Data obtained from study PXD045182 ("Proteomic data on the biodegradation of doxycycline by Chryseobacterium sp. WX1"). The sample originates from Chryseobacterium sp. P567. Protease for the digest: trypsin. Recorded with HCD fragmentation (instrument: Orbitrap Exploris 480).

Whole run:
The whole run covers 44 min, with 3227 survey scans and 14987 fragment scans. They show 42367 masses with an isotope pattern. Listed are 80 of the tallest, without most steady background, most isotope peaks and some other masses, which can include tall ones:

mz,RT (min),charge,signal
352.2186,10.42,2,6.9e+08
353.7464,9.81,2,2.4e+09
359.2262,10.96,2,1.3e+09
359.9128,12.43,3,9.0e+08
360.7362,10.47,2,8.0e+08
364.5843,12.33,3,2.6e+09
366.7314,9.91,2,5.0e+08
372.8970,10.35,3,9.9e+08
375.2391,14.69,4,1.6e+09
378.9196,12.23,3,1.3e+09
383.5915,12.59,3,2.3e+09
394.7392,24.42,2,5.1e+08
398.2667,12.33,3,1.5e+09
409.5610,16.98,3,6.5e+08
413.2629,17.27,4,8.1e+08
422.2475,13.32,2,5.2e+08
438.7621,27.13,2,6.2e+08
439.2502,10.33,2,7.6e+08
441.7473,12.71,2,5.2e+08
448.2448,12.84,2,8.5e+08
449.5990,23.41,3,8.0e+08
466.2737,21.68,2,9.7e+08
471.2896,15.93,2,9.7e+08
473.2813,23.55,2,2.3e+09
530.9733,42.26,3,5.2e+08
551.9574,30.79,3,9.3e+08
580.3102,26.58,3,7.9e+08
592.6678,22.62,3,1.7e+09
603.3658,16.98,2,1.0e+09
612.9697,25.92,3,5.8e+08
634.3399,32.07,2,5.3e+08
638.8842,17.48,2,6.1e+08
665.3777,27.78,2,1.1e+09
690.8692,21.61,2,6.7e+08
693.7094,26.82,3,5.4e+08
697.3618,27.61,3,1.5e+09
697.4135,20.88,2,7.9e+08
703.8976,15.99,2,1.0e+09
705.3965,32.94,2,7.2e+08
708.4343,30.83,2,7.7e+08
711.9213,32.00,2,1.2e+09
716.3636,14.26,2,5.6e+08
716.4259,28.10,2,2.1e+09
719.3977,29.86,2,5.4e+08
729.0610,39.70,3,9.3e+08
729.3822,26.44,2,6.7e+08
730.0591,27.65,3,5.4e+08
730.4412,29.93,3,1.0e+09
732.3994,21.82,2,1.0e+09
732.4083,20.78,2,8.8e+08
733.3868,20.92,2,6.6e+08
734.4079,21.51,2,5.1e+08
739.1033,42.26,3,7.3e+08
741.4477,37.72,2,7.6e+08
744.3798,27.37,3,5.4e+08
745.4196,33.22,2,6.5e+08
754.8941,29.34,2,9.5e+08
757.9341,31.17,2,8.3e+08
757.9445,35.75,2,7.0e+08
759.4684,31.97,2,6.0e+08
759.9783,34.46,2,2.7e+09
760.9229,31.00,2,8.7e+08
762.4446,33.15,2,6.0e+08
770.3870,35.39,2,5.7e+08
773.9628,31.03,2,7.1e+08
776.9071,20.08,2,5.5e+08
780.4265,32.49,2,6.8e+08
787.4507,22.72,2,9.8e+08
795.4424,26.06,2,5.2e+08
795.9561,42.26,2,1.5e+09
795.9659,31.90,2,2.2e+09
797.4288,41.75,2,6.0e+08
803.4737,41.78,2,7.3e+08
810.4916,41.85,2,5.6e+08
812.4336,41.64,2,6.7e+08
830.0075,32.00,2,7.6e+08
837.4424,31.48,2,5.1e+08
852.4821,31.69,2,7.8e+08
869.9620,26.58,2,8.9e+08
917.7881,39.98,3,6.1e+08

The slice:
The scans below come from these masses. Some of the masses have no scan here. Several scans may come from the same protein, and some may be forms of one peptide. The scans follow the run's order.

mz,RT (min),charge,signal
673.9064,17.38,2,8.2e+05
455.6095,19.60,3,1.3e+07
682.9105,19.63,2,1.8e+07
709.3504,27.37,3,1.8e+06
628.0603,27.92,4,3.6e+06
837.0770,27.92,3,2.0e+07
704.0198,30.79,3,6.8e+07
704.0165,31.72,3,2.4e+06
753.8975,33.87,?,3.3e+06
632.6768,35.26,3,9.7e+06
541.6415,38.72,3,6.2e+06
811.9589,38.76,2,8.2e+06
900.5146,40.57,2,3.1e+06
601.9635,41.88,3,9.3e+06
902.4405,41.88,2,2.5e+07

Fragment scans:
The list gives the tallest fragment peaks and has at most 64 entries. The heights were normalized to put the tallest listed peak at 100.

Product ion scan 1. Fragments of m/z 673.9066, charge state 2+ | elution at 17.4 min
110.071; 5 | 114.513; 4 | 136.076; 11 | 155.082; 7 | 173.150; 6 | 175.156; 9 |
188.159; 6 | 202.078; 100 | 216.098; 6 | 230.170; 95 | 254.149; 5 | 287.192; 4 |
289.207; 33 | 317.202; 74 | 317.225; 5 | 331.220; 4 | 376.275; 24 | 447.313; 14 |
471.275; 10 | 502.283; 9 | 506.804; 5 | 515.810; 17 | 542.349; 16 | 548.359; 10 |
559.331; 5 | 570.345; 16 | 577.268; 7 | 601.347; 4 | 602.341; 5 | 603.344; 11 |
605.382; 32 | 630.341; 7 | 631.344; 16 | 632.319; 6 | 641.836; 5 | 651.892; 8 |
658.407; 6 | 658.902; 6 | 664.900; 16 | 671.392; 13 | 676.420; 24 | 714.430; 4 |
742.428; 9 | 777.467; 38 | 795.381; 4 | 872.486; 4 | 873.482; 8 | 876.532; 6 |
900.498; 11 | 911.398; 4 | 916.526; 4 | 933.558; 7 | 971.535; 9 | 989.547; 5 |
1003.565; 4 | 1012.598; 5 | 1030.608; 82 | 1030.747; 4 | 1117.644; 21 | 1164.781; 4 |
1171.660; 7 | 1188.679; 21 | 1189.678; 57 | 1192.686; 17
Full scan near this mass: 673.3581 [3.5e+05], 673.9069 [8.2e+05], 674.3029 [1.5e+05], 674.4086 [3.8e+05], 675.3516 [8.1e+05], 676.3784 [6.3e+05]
Top hit: (+229.16)-SPGVTAGTAK(+229.16) (confidence 99%)
From: Glutamate-1-semialdehyde 2,1-aminomutase (hemL, A0AAD1DVB4, Chryseobacterium indologenes)
Assigned peaks:
110.071; 5 unknown | 114.513; 4 unknown | 136.076; 11 unknown | 155.082; 7 internal-PG | 173.150; 6 unknown | 175.156; 9 unknown |
188.159; 6 unknown | 202.078; 100 unknown | 216.098; 6 unknown | 230.170; 95 tag ion | 254.149; 5 internal-PGV | 287.192; 4 unknown |
289.207; 33 a1+ | 317.202; 74 b1+ | 317.225; 5 unknown | 331.220; 4 unknown | 376.275; 24 y1+ | 447.313; 14 y2+ |
471.275; 10 b3+ | 502.283; 9 unknown | 506.804; 5 y9-H2O++ | 515.810; 17 y9++ | 542.349; 16 a4+ | 548.359; 10 y3+ |
559.331; 5 unknown | 570.345; 16 b4+ | 577.268; 7 unknown | 601.347; 4 unknown | 602.341; 5 unknown | 603.344; 11 unknown |
605.382; 32 y4+ | 630.341; 7 unknown | 631.344; 16 unknown | 632.319; 6 unknown | 641.836; 5 unknown | 651.892; 8 unknown |
658.407; 6 y5-H2O+ | 658.902; 6 unknown | 664.900; 16 p-H2O++ | 671.392; 13 b5+ | 676.420; 24 y5+ | 714.430; 4 a6+ |
742.428; 9 b6+ | 777.467; 38 y6+ | 795.381; 4 unknown | 872.486; 4 unknown | 873.482; 8 unknown | 876.532; 6 y7+ |
900.498; 11 b8+ | 911.398; 4 unknown | 916.526; 4 y8-NH3+ | 933.558; 7 y8+ | 971.535; 9 b9+ | 989.547; 5 unknown |
1003.565; 4 unknown | 1012.598; 5 y9-H2O+ | 1030.608; 82 y9+ | 1030.747; 4 unknown | 1117.644; 21 unknown | 1164.781; 4 unknown |
1171.660; 7 unknown | 1188.679; 21 unknown | 1189.678; 57 unknown | 1192.686; 17 unknown

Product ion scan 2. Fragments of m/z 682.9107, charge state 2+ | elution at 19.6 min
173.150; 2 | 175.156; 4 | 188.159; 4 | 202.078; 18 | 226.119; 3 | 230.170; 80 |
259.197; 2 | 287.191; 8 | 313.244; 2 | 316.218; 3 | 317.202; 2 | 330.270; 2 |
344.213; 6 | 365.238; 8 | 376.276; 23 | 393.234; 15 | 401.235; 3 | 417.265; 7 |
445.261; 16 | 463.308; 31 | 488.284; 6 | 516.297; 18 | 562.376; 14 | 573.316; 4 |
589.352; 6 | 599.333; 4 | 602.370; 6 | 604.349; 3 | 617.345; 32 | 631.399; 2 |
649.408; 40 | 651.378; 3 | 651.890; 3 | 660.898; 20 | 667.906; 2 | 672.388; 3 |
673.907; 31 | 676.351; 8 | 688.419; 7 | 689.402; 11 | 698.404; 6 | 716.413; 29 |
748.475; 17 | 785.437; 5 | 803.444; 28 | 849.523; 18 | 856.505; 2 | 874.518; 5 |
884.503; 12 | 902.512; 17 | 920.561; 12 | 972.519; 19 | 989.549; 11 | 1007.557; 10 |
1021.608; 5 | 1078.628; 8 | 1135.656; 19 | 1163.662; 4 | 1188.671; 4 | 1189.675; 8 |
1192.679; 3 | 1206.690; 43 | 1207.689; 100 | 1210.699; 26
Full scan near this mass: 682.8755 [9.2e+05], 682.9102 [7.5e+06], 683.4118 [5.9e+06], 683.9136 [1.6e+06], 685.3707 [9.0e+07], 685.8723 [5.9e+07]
Top hit: (+229.16)-GGTATVSVSK(+229.16) (confidence 99%)
From: T9SS type A sorting domain-containing protein (EU348_02120, A0A411DI76, Chryseobacterium indologenes)
Assigned peaks:
173.150; 2 unknown | 175.156; 4 unknown | 188.159; 4 unknown | 202.078; 18 unknown | 226.119; 3 unknown | 230.170; 80 tag ion |
259.197; 2 a1+ | 287.191; 8 b1+ | 313.244; 2 unknown | 316.218; 3 a2+ | 317.202; 2 unknown | 330.270; 2 unknown |
344.213; 6 b2+ | 365.238; 8 unknown | 376.276; 23 y1+ | 393.234; 15 unknown | 401.235; 3 unknown | 417.265; 7 a3+ |
445.261; 16 b3+ | 463.308; 31 y2+ | 488.284; 6 unknown | 516.297; 18 b4+ | 562.376; 14 y3+ | 573.316; 4 unknown |
589.352; 6 a5+ | 599.333; 4 b5-H2O+ | 602.370; 6 unknown | 604.349; 3 unknown | 617.345; 32 b5+ | 631.399; 2 y4-H2O+ |
649.408; 40 y4+ | 651.378; 3 unknown | 651.890; 3 unknown | 660.898; 20 unknown | 667.906; 2 unknown | 672.388; 3 unknown |
673.907; 31 p-H2O++ | 676.351; 8 unknown | 688.419; 7 a6+ | 689.402; 11 unknown | 698.404; 6 b6-H2O+ | 716.413; 29 b6+ |
748.475; 17 y5+ | 785.437; 5 b7-H2O+ | 803.444; 28 b7+ | 849.523; 18 y6+ | 856.505; 2 unknown | 874.518; 5 a8+ |
884.503; 12 b8-H2O+ | 902.512; 17 b8+ | 920.561; 12 y7+ | 972.519; 19 unknown | 989.549; 11 b9+ | 1007.557; 10 unknown |
1021.608; 5 y8+ | 1078.628; 8 y9+ | 1135.656; 19 unknown | 1163.662; 4 unknown | 1188.671; 4 unknown | 1189.675; 8 unknown |
1192.679; 3 unknown | 1206.690; 43 unknown | 1207.689; 100 unknown | 1210.699; 26 unknown
Further peaks fit a co-eluting peptide: (+229.16)-YPADSPEK(+229.16)/2 at m/z 682.88, with y3+ 602.370, b4+ 676.351, y4+ 689.402, y7+ 972.519

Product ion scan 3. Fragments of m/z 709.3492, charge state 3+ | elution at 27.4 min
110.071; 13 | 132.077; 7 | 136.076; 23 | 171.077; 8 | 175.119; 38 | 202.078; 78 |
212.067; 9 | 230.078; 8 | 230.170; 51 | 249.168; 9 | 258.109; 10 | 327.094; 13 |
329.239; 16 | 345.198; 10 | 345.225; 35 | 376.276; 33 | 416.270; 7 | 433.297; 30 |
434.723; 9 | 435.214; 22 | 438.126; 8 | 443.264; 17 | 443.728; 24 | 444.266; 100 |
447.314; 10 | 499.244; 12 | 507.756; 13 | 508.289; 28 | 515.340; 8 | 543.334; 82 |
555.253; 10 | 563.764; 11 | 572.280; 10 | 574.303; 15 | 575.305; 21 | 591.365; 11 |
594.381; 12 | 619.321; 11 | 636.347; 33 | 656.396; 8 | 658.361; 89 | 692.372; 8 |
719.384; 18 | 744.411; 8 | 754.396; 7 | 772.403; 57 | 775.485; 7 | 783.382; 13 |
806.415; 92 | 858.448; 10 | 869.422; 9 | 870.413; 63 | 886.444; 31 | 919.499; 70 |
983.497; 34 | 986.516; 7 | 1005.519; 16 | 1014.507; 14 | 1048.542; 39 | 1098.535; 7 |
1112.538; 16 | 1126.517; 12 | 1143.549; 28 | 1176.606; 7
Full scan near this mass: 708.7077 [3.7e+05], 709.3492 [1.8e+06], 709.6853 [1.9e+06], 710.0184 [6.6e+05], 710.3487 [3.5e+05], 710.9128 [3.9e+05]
Top hit: (+229.16)-VDVDNNQEISM(+15.99)QYGIR (confidence 99%)
From: Thioredoxin (trxA, A0A1Z3VXB4, Chryseobacterium indologenes)
Assigned peaks:
110.071; 13 unknown | 132.077; 7 unknown | 136.076; 23 immonium Y | 171.077; 8 unknown | 175.119; 38 y1+ | 202.078; 78 unknown |
212.067; 9 unknown | 230.078; 8 internal-DN | 230.170; 51 tag ion | 249.168; 9 unknown | 258.109; 10 internal-QE | 327.094; 13 unknown |
329.239; 16 b1+ | 345.198; 10 unknown | 345.225; 35 y3+ | 376.276; 33 unknown | 416.270; 7 a2+ | 433.297; 30 unknown |
434.723; 9 unknown | 435.214; 22 unknown | 438.126; 8 unknown | 443.264; 17 unknown | 443.728; 24 unknown | 444.266; 100 b2+ |
447.314; 10 unknown | 499.244; 12 unknown | 507.756; 13 unknown | 508.289; 28 y4+ | 515.340; 8 a3+ | 543.334; 82 b3+ |
555.253; 10 unknown | 563.764; 11 unknown | 572.280; 10 unknown | 574.303; 15 unknown | 575.305; 21 unknown | 591.365; 11 unknown |
594.381; 12 unknown | 619.321; 11 y5-NH3+ | 636.347; 33 y5+ | 656.396; 8 unknown | 658.361; 89 b4+ | 692.372; 8 unknown |
719.384; 18 y6-CH4SO+ | 744.411; 8 a5+ | 754.396; 7 b5-H2O+ | 772.403; 57 b5+ | 775.485; 7 unknown | 783.382; 13 y6+ |
806.415; 92 y7-CH4SO+ | 858.448; 10 a6+ | 869.422; 9 b6-NH3+ | 870.413; 63 y7+ | 886.444; 31 b6+ | 919.499; 70 y8-CH4SO+ |
983.497; 34 y8+ | 986.516; 7 a7+ | 1005.519; 16 unknown | 1014.507; 14 b7+ | 1048.542; 39 y9-CH4SO+ | 1098.535; 7 unknown |
1112.538; 16 y9+ | 1126.517; 12 b8-NH3+ | 1143.549; 28 b8+ | 1176.606; 7 y10-CH4SO+

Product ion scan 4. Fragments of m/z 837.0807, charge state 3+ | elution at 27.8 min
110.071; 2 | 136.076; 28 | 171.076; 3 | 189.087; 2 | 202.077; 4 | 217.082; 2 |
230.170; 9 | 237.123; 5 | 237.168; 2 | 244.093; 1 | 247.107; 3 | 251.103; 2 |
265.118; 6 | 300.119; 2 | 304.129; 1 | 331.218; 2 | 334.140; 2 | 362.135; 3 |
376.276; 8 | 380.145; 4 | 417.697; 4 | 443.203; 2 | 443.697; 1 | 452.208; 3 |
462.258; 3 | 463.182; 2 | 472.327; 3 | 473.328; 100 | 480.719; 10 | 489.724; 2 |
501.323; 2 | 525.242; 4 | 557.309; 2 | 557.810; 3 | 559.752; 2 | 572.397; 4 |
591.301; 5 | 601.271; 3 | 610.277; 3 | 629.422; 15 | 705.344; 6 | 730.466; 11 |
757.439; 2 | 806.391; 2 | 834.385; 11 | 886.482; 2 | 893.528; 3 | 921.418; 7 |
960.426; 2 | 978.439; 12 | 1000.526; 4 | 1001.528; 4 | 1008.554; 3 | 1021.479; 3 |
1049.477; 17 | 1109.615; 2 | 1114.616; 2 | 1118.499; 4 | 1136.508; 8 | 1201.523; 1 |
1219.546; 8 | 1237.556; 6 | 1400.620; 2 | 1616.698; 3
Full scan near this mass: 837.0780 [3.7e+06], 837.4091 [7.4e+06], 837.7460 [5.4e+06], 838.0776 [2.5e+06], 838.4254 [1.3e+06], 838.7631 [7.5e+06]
Top hit: (+229.16)-TMENESGASTYTDYTGVPK(+229.16) (confidence 99%)
From: T9SS type A sorting domain-containing protein (EU348_02120, A0A411DI76, Chryseobacterium indologenes)
Assigned peaks:
110.071; 2 unknown | 136.076; 28 immonium Y | 171.076; 3 internal-ST-H2O | 189.087; 2 internal-ST | 202.077; 4 unknown | 217.082; 2 internal-ES |
230.170; 9 tag ion | 237.123; 5 internal-TY-CO | 237.168; 2 y2++ | 244.093; 1 internal-EN | 247.107; 3 internal-TY-H2O | 251.103; 2 unknown |
265.118; 6 internal-TY | 300.119; 2 unknown | 304.129; 1 unknown | 331.218; 2 b1+ | 334.140; 2 unknown | 362.135; 3 internal-YTD-H2O |
376.276; 8 y1+ | 380.145; 4 internal-YTD | 417.697; 4 unknown | 443.203; 2 unknown | 443.697; 1 unknown | 452.208; 3 unknown |
462.258; 3 b2+ | 463.182; 2 unknown | 472.327; 3 unknown | 473.328; 100 y2+ | 480.719; 10 unknown | 489.724; 2 unknown |
501.323; 2 unknown | 525.242; 4 unknown | 557.309; 2 unknown | 557.810; 3 unknown | 559.752; 2 unknown | 572.397; 4 y3+ |
591.301; 5 b3+ | 601.271; 3 unknown | 610.277; 3 unknown | 629.422; 15 y4+ | 705.344; 6 b4+ | 730.466; 11 y5+ |
757.439; 2 unknown | 806.391; 2 a5+ | 834.385; 11 b5+ | 886.482; 2 unknown | 893.528; 3 y6+ | 921.418; 7 b6+ |
960.426; 2 b7-H2O+ | 978.439; 12 b7+ | 1000.526; 4 unknown | 1001.528; 4 unknown | 1008.554; 3 y7+ | 1021.479; 3 a8+ |
1049.477; 17 b8+ | 1109.615; 2 unknown | 1114.616; 2 unknown | 1118.499; 4 b9-H2O+ | 1136.508; 8 b9+ | 1201.523; 1 unknown |
1219.546; 8 b10-H2O+ | 1237.556; 6 b10+ | 1400.620; 2 b11+ | 1616.698; 3 b13+

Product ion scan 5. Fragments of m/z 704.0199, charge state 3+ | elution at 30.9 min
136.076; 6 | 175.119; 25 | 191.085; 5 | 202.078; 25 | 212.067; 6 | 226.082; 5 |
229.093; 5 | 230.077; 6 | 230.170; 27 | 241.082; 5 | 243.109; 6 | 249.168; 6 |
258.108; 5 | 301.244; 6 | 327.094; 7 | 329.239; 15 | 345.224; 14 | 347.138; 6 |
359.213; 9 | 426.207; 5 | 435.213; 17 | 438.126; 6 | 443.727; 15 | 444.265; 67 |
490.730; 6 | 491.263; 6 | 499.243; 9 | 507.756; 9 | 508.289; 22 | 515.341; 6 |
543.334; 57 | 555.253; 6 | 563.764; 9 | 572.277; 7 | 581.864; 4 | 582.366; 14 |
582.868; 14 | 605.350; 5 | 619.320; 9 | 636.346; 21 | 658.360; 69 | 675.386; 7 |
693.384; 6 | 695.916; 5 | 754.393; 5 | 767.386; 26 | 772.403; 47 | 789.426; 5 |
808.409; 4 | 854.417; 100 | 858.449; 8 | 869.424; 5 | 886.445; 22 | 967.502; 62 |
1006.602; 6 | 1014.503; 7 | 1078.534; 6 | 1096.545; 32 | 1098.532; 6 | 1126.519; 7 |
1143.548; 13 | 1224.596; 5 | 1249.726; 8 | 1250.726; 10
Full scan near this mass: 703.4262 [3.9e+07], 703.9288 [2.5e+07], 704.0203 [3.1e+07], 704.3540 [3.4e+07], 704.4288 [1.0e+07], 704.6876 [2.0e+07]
Against scan 3, the neutral mass is about 15.99 Da lighter. Shared peaks include that scan's b5+, b6+, b7+, b8+, y1+, y3+, y4+ and y5+. Shifted by that mass: scan 3's y6+ to 767.386, y7+ to 854.417, y8+ to 967.502, y9+ to 1096.545.
Top hit: (+229.16)-VDVDNNQEISMQYGIR (confidence 99%)
From: Thioredoxin (trxA, A0A1Z3VXB4, Chryseobacterium indologenes)
Assigned peaks:
136.076; 6 immonium Y | 175.119; 25 y1+ | 191.085; 5 unknown | 202.078; 25 unknown | 212.067; 6 unknown | 226.082; 5 unknown |
229.093; 5 internal-NN | 230.077; 6 internal-DN | 230.170; 27 tag ion | 241.082; 5 unknown | 243.109; 6 internal-NQ | 249.168; 6 unknown |
258.108; 5 internal-QE | 301.244; 6 a1+ | 327.094; 7 unknown | 329.239; 15 b1+ | 345.224; 14 y3+ | 347.138; 6 internal-SMQ |
359.213; 9 unknown | 426.207; 5 unknown | 435.213; 17 unknown | 438.126; 6 unknown | 443.727; 15 unknown | 444.265; 67 b2+ |
490.730; 6 unknown | 491.263; 6 y4-NH3+ | 499.243; 9 unknown | 507.756; 9 unknown | 508.289; 22 y4+ | 515.341; 6 a3+ |
543.334; 57 b3+ | 555.253; 6 unknown | 563.764; 9 unknown | 572.277; 7 unknown | 581.864; 4 unknown | 582.366; 14 unknown |
582.868; 14 unknown | 605.350; 5 unknown | 619.320; 9 y5-NH3+ | 636.346; 21 y5+ | 658.360; 69 b4+ | 675.386; 7 unknown |
693.384; 6 unknown | 695.916; 5 unknown | 754.393; 5 b5-H2O+ | 767.386; 26 y6+ | 772.403; 47 b5+ | 789.426; 5 unknown |
808.409; 4 unknown | 854.417; 100 y7+ | 858.449; 8 a6+ | 869.424; 5 b6-NH3+ | 886.445; 22 b6+ | 967.502; 62 y8+ |
1006.602; 6 unknown | 1014.503; 7 b7+ | 1078.534; 6 y9-H2O+ | 1096.545; 32 y9+ | 1098.532; 6 unknown | 1126.519; 7 b8-NH3+ |
1143.548; 13 b8+ | 1224.596; 5 y10+ | 1249.726; 8 unknown | 1250.726; 10 unknown

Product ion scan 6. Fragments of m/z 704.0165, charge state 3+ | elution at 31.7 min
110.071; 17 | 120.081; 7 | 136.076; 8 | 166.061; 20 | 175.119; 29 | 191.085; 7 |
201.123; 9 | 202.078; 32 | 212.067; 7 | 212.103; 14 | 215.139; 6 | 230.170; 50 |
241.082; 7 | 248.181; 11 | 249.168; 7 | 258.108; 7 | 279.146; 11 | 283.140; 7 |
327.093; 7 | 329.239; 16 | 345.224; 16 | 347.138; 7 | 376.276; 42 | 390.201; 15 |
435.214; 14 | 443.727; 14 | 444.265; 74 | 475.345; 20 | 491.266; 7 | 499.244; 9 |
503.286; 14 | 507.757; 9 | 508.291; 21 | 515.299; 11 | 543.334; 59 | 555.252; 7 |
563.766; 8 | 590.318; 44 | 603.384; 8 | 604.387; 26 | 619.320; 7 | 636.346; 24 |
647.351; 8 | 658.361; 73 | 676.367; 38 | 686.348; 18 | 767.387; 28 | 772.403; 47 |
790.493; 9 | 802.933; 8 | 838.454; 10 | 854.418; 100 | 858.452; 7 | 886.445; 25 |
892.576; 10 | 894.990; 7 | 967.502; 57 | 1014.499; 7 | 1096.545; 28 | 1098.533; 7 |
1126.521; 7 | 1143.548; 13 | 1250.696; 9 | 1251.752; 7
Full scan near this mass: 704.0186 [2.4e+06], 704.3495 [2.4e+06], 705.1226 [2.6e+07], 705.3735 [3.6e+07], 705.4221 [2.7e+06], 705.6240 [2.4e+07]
The same precursor as scan 5. The peaks in common include that scan's y1+, y3+, y4+, y5+, y6+, y7+, y8+ and y9+.
Top hit: (+229.16)-VDVDNNQEISMQYGIR (confidence 99%)
From: Thioredoxin (trxA, A0A1Z3VXB4, Chryseobacterium indologenes)
Assigned peaks:
110.071; 17 unknown | 120.081; 7 unknown | 136.076; 8 immonium Y | 166.061; 20 unknown | 175.119; 29 y1+ | 191.085; 7 unknown |
201.123; 9 internal-IS | 202.078; 32 unknown | 212.067; 7 unknown | 212.103; 14 unknown | 215.139; 6 unknown | 230.170; 50 tag ion |
241.082; 7 unknown | 248.181; 11 unknown | 249.168; 7 unknown | 258.108; 7 internal-QE | 279.146; 11 unknown | 283.140; 7 unknown |
327.093; 7 unknown | 329.239; 16 b1+ | 345.224; 16 y3+ | 347.138; 7 internal-SMQ | 376.276; 42 unknown | 390.201; 15 unknown |
435.214; 14 unknown | 443.727; 14 unknown | 444.265; 74 b2+ | 475.345; 20 unknown | 491.266; 7 y4-NH3+ | 499.244; 9 unknown |
503.286; 14 unknown | 507.757; 9 unknown | 508.291; 21 y4+ | 515.299; 11 unknown | 543.334; 59 b3+ | 555.252; 7 unknown |
563.766; 8 unknown | 590.318; 44 unknown | 603.384; 8 unknown | 604.387; 26 unknown | 619.320; 7 y5-NH3+ | 636.346; 24 y5+ |
647.351; 8 unknown | 658.361; 73 b4+ | 676.367; 38 unknown | 686.348; 18 unknown | 767.387; 28 y6+ | 772.403; 47 b5+ |
790.493; 9 unknown | 802.933; 8 unknown | 838.454; 10 unknown | 854.418; 100 y7+ | 858.452; 7 a6+ | 886.445; 25 b6+ |
892.576; 10 unknown | 894.990; 7 unknown | 967.502; 57 y8+ | 1014.499; 7 b7+ | 1096.545; 28 y9+ | 1098.533; 7 unknown |
1126.521; 7 b8-NH3+ | 1143.548; 13 b8+ | 1250.696; 9 unknown | 1251.752; 7 unknown

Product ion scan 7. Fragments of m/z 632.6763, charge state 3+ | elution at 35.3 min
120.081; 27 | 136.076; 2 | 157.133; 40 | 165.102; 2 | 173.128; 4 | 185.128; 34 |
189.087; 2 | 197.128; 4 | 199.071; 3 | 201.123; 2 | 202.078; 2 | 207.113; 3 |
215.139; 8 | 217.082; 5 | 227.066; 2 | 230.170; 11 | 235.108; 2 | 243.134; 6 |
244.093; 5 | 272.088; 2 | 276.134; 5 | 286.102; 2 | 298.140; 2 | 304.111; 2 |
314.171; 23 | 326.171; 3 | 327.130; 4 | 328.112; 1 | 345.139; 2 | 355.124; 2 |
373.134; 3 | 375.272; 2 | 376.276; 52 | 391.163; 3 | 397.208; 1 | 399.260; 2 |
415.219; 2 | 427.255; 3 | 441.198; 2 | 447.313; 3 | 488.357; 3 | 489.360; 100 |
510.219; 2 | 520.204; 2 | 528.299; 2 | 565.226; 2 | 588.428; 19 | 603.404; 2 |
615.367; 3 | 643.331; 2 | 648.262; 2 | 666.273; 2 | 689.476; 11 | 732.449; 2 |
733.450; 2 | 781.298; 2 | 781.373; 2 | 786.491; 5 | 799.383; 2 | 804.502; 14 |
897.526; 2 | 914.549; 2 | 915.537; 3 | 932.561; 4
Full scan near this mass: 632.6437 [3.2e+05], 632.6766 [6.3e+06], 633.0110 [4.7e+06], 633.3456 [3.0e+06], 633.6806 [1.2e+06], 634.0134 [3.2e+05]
Top hit: ALEITDSSFQDTVLK(+229.16) (confidence 99%)
From: Thioredoxin (trxA, A0A1Z3VXB4, Chryseobacterium indologenes)
Assigned peaks:
120.081; 27 immonium F | 136.076; 2 unknown | 157.133; 40 a2+ | 165.102; 2 unknown | 173.128; 4 internal-TV-CO | 185.128; 34 b2+ |
189.087; 2 internal-TD-CO | 197.128; 4 internal-IT-H2O | 199.071; 3 internal-TD-H2O | 201.123; 2 internal-TV | 202.078; 2 unknown | 207.113; 3 internal-SF-CO |
215.139; 8 internal-IT | 217.082; 5 internal-TD | 227.066; 2 unknown | 230.170; 11 tag ion | 235.108; 2 internal-SF | 243.134; 6 internal-LE |
244.093; 5 internal-QD | 272.088; 2 unknown | 276.134; 5 internal-FQ | 286.102; 2 internal-TDS-H2O | 298.140; 2 unknown | 304.111; 2 internal-TDS |
314.171; 23 b3+ | 326.171; 3 unknown | 327.130; 4 internal-QDT-H2O | 328.112; 1 unknown | 345.139; 2 internal-QDT | 355.124; 2 unknown |
373.134; 3 unknown | 375.272; 2 unknown | 376.276; 52 y1+ | 391.163; 3 internal-FQD | 397.208; 1 unknown | 399.260; 2 a4+ |
415.219; 2 unknown | 427.255; 3 b4+ | 441.198; 2 unknown | 447.313; 3 unknown | 488.357; 3 unknown | 489.360; 100 y2+ |
510.219; 2 unknown | 520.204; 2 unknown | 528.299; 2 b5+ | 565.226; 2 unknown | 588.428; 19 y3+ | 603.404; 2 unknown |
615.367; 3 unknown | 643.331; 2 b6+ | 648.262; 2 unknown | 666.273; 2 unknown | 689.476; 11 y4+ | 732.449; 2 unknown |
733.450; 2 unknown | 781.298; 2 unknown | 781.373; 2 unknown | 786.491; 5 y5-H2O+ | 799.383; 2 b8-H2O+ | 804.502; 14 y5+ |
897.526; 2 unknown | 914.549; 2 y6-H2O+ | 915.537; 3 y6-NH3+ | 932.561; 4 y6+

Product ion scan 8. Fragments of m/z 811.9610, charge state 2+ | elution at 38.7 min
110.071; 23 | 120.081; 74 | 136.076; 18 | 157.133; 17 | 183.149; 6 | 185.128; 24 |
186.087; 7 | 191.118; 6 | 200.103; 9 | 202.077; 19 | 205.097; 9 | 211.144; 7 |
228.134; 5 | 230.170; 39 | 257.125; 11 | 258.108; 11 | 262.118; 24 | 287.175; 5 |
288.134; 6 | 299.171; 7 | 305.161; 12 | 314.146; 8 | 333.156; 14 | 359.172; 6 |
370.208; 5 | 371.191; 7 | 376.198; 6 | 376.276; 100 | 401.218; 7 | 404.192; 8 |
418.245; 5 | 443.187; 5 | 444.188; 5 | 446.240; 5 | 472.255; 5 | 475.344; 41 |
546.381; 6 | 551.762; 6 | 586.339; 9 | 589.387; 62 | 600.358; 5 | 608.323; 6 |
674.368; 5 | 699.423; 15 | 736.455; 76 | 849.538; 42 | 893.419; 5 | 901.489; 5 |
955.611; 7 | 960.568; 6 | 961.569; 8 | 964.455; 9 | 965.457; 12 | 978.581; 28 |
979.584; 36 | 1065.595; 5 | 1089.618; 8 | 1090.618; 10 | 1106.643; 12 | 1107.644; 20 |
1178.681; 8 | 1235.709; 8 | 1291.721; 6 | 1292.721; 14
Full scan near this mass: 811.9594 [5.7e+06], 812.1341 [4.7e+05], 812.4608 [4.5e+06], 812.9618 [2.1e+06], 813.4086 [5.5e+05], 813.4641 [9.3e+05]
Top hit: LAFGGAQELFNVK(+229.16) (confidence 99%)
From: Glutamate-1-semialdehyde 2,1-aminomutase (hemL, A0AAD1DVB4, Chryseobacterium indologenes)
Assigned peaks:
110.071; 23 unknown | 120.081; 74 immonium F | 136.076; 18 unknown | 157.133; 17 a2+ | 183.149; 6 unknown | 185.128; 24 b2+ |
186.087; 7 internal-GGA | 191.118; 6 unknown | 200.103; 9 internal-AQ | 202.077; 19 unknown | 205.097; 9 internal-FG | 211.144; 7 unknown |
228.134; 5 unknown | 230.170; 39 tag ion | 257.125; 11 internal-GAQ | 258.108; 11 internal-QE | 262.118; 24 internal-FN | 287.175; 5 unknown |
288.134; 6 unknown | 299.171; 7 unknown | 305.161; 12 unknown | 314.146; 8 internal-GGAQ | 333.156; 14 internal-AFGG | 359.172; 6 unknown |
370.208; 5 unknown | 371.191; 7 internal-QEL | 376.198; 6 unknown | 376.276; 100 y1+ | 401.218; 7 unknown | 404.192; 8 unknown |
418.245; 5 a5+ | 443.187; 5 unknown | 444.188; 5 unknown | 446.240; 5 b5+ | 472.255; 5 unknown | 475.344; 41 y2+ |
546.381; 6 unknown | 551.762; 6 unknown | 586.339; 9 unknown | 589.387; 62 y3+ | 600.358; 5 unknown | 608.323; 6 unknown |
674.368; 5 unknown | 699.423; 15 unknown | 736.455; 76 y4+ | 849.538; 42 y5+ | 893.419; 5 unknown | 901.489; 5 unknown |
955.611; 7 unknown | 960.568; 6 y6-H2O+ | 961.569; 8 unknown | 964.455; 9 unknown | 965.457; 12 unknown | 978.581; 28 y6+ |
979.584; 36 unknown | 1065.595; 5 unknown | 1089.618; 8 y7-NH3+ | 1090.618; 10 y7-NH3+ M+1 | 1106.643; 12 y7+ | 1107.644; 20 unknown |
1178.681; 8 unknown | 1235.709; 8 unknown | 1291.721; 6 y10+ | 1292.721; 14 unknown

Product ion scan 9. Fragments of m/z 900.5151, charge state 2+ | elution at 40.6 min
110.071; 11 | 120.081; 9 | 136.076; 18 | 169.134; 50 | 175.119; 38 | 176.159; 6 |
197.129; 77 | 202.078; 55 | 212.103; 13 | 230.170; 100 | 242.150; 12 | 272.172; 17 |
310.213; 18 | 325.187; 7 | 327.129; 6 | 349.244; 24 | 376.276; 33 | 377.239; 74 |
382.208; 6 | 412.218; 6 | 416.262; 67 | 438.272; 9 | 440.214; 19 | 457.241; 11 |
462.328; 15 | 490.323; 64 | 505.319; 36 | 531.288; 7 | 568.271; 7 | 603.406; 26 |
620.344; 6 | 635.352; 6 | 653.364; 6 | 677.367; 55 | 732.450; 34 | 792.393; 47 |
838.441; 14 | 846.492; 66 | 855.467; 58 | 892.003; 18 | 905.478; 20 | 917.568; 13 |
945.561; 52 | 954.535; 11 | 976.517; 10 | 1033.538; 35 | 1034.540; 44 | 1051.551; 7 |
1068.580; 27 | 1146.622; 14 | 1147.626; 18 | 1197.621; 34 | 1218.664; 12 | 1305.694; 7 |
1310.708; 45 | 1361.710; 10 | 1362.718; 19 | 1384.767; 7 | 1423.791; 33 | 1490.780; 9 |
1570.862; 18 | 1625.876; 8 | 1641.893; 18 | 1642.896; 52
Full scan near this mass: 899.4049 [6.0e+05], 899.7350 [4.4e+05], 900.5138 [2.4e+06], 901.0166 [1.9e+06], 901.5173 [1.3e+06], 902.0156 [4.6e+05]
Top hit: (+229.16)-FIIENVPNIDQIR (confidence 99%)
From: Glutamate-1-semialdehyde 2,1-aminomutase (hemL, A0AAD1DVB4, Chryseobacterium indologenes)
Assigned peaks:
110.071; 11 unknown | 120.081; 9 immonium F | 136.076; 18 unknown | 169.134; 50 internal-VP-CO | 175.119; 38 y1+ | 176.159; 6 unknown |
197.129; 77 internal-VP | 202.078; 55 unknown | 212.103; 13 internal-PN | 230.170; 100 tag ion | 242.150; 12 internal-QI | 272.172; 17 unknown |
310.213; 18 unknown | 325.187; 7 internal-PNI | 327.129; 6 unknown | 349.244; 24 a1+ | 376.276; 33 unknown | 377.239; 74 b1+ |
382.208; 6 unknown | 412.218; 6 unknown | 416.262; 67 y3+ | 438.272; 9 unknown | 440.214; 19 internal-ENVP | 457.241; 11 unknown |
462.328; 15 a2+ | 490.323; 64 b2+ | 505.319; 36 unknown | 531.288; 7 y4+ | 568.271; 7 internal-PNIDQ | 603.406; 26 b3+ |
620.344; 6 unknown | 635.352; 6 unknown | 653.364; 6 unknown | 677.367; 55 unknown | 732.450; 34 b4+ | 792.393; 47 unknown |
838.441; 14 y7-NH3+ | 846.492; 66 b5+ | 855.467; 58 y7+ | 892.003; 18 p-NH3++ | 905.478; 20 unknown | 917.568; 13 a6+ |
945.561; 52 b6+ | 954.535; 11 y8+ | 976.517; 10 unknown | 1033.538; 35 unknown | 1034.540; 44 unknown | 1051.551; 7 y9-NH3+ |
1068.580; 27 y9+ | 1146.622; 14 unknown | 1147.626; 18 unknown | 1197.621; 34 y10+ | 1218.664; 12 unknown | 1305.694; 7 unknown |
1310.708; 45 y11+ | 1361.710; 10 unknown | 1362.718; 19 unknown | 1384.767; 7 b10+ | 1423.791; 33 y12+ | 1490.780; 9 unknown |
1570.862; 18 unknown | 1625.876; 8 unknown | 1641.893; 18 unknown | 1642.896; 52 unknown

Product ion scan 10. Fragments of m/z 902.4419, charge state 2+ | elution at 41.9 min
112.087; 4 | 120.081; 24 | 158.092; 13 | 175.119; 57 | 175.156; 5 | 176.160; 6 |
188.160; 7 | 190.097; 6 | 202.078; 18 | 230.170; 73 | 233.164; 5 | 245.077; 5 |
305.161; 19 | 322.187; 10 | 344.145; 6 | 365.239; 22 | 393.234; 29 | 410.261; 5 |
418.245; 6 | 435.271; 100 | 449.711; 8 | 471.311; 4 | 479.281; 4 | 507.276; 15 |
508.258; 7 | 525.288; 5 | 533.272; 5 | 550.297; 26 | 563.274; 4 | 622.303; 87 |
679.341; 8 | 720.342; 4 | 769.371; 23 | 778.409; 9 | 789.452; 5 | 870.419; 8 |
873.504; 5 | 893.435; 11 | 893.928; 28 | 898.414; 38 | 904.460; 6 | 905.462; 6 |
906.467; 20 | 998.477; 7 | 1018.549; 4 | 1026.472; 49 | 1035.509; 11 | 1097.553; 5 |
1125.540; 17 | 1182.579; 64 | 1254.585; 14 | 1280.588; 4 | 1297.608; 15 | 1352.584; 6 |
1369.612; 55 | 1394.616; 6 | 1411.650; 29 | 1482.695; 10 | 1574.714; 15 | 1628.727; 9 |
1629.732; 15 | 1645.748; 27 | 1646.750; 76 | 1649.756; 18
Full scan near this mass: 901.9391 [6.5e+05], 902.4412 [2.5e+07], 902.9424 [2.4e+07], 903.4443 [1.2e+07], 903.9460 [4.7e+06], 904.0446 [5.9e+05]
Top hit: (+229.16)-YNDFEQVEDLFR (confidence 99%)
From: Glutamate-1-semialdehyde 2,1-aminomutase (hemL, A0AAD1DVB4, Chryseobacterium indologenes)
Assigned peaks:
112.087; 4 immonium R-NH3 | 120.081; 24 immonium F | 158.092; 13 y1-NH3+ | 175.119; 57 y1+ | 175.156; 5 unknown | 176.160; 6 unknown |
188.160; 7 unknown | 190.097; 6 unknown | 202.078; 18 unknown | 230.170; 73 tag ion | 233.164; 5 unknown | 245.077; 5 internal-ED |
305.161; 19 y2-NH3+ | 322.187; 10 y2+ | 344.145; 6 internal-VED | 365.239; 22 a1+ | 393.234; 29 b1+ | 410.261; 5 unknown |
418.245; 6 y3-NH3+ | 435.271; 100 y3+ | 449.711; 8 unknown | 471.311; 4 unknown | 479.281; 4 a2+ | 507.276; 15 b2+ |
508.258; 7 unknown | 525.288; 5 unknown | 533.272; 5 y4-NH3+ | 550.297; 26 y4+ | 563.274; 4 unknown | 622.303; 87 b3+ |
679.341; 8 y5+ | 720.342; 4 unknown | 769.371; 23 b4+ | 778.409; 9 y6+ | 789.452; 5 unknown | 870.419; 8 a5+ |
873.504; 5 unknown | 893.435; 11 p-H2O++ | 893.928; 28 p-NH3++ | 898.414; 38 b5+ | 904.460; 6 unknown | 905.462; 6 unknown |
906.467; 20 y7+ | 998.477; 7 a6+ | 1018.549; 4 unknown | 1026.472; 49 b6+ | 1035.509; 11 y8+ | 1097.553; 5 a7+ |
1125.540; 17 b7+ | 1182.579; 64 y9+ | 1254.585; 14 b8+ | 1280.588; 4 y10-NH3+ | 1297.608; 15 y10+ | 1352.584; 6 b9-NH3+ |
1369.612; 55 b9+ | 1394.616; 6 y11-NH3+ | 1411.650; 29 y11+ | 1482.695; 10 b10+ | 1574.714; 15 unknown | 1628.727; 9 unknown |
1629.732; 15 unknown | 1645.748; 27 unknown | 1646.750; 76 unknown | 1649.756; 18 unknown

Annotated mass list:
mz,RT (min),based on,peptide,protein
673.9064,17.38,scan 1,(+229.16)-SPGVTAGTAK(+229.16),hemL
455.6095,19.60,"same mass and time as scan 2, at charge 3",(+229.16)-GGTATVSVSK(+229.16),T9SS type A sorting domain-containing protein (A0A411DI76)
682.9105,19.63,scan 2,(+229.16)-GGTATVSVSK(+229.16),T9SS type A sorting domain-containing protein (A0A411DI76)
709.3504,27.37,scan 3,(+229.16)-VDVDNNQEISM(+15.99)QYGIR,trxA
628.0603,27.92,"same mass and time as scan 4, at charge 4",(+229.16)-TMENESGASTYTDYTGVPK(+229.16),T9SS type A sorting domain-containing protein (A0A411DI76)
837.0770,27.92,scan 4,(+229.16)-TMENESGASTYTDYTGVPK(+229.16),T9SS type A sorting domain-containing protein (A0A411DI76)
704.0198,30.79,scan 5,(+229.16)-VDVDNNQEISMQYGIR,trxA
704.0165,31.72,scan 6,(+229.16)-VDVDNNQEISMQYGIR,trxA
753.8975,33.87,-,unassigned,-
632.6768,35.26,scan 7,ALEITDSSFQDTVLK(+229.16),trxA
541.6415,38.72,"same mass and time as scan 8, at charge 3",LAFGGAQELFNVK(+229.16),hemL
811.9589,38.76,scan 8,LAFGGAQELFNVK(+229.16),hemL
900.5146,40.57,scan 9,(+229.16)-FIIENVPNIDQIR,hemL
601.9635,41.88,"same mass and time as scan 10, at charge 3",(+229.16)-YNDFEQVEDLFR,hemL
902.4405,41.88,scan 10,(+229.16)-YNDFEQVEDLFR,hemL

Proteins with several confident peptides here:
- Scans 1, 8, 9 and 10: 4 peptides of Glutamate-1-semialdehyde 2,1-aminomutase (hemL, A0AAD1DVB4, Chryseobacterium indologenes). These scans cover residues 100-112, 167-176, 183-194 and 247-259 of its 429 residues.
- Scans 2 and 4: 2 peptides of T9SS type A sorting domain-containing protein (EU348_02120, A0A411DI76, Chryseobacterium indologenes). These scans cover residues 360-369 and 1266-1284 of its 1476 residues.
- Scans 3, 5, 6 and 7: 2 peptides of Thioredoxin (trxA, A0A1Z3VXB4, Chryseobacterium indologenes). These scans cover residues 2-16 and 56-71 of its 105 residues.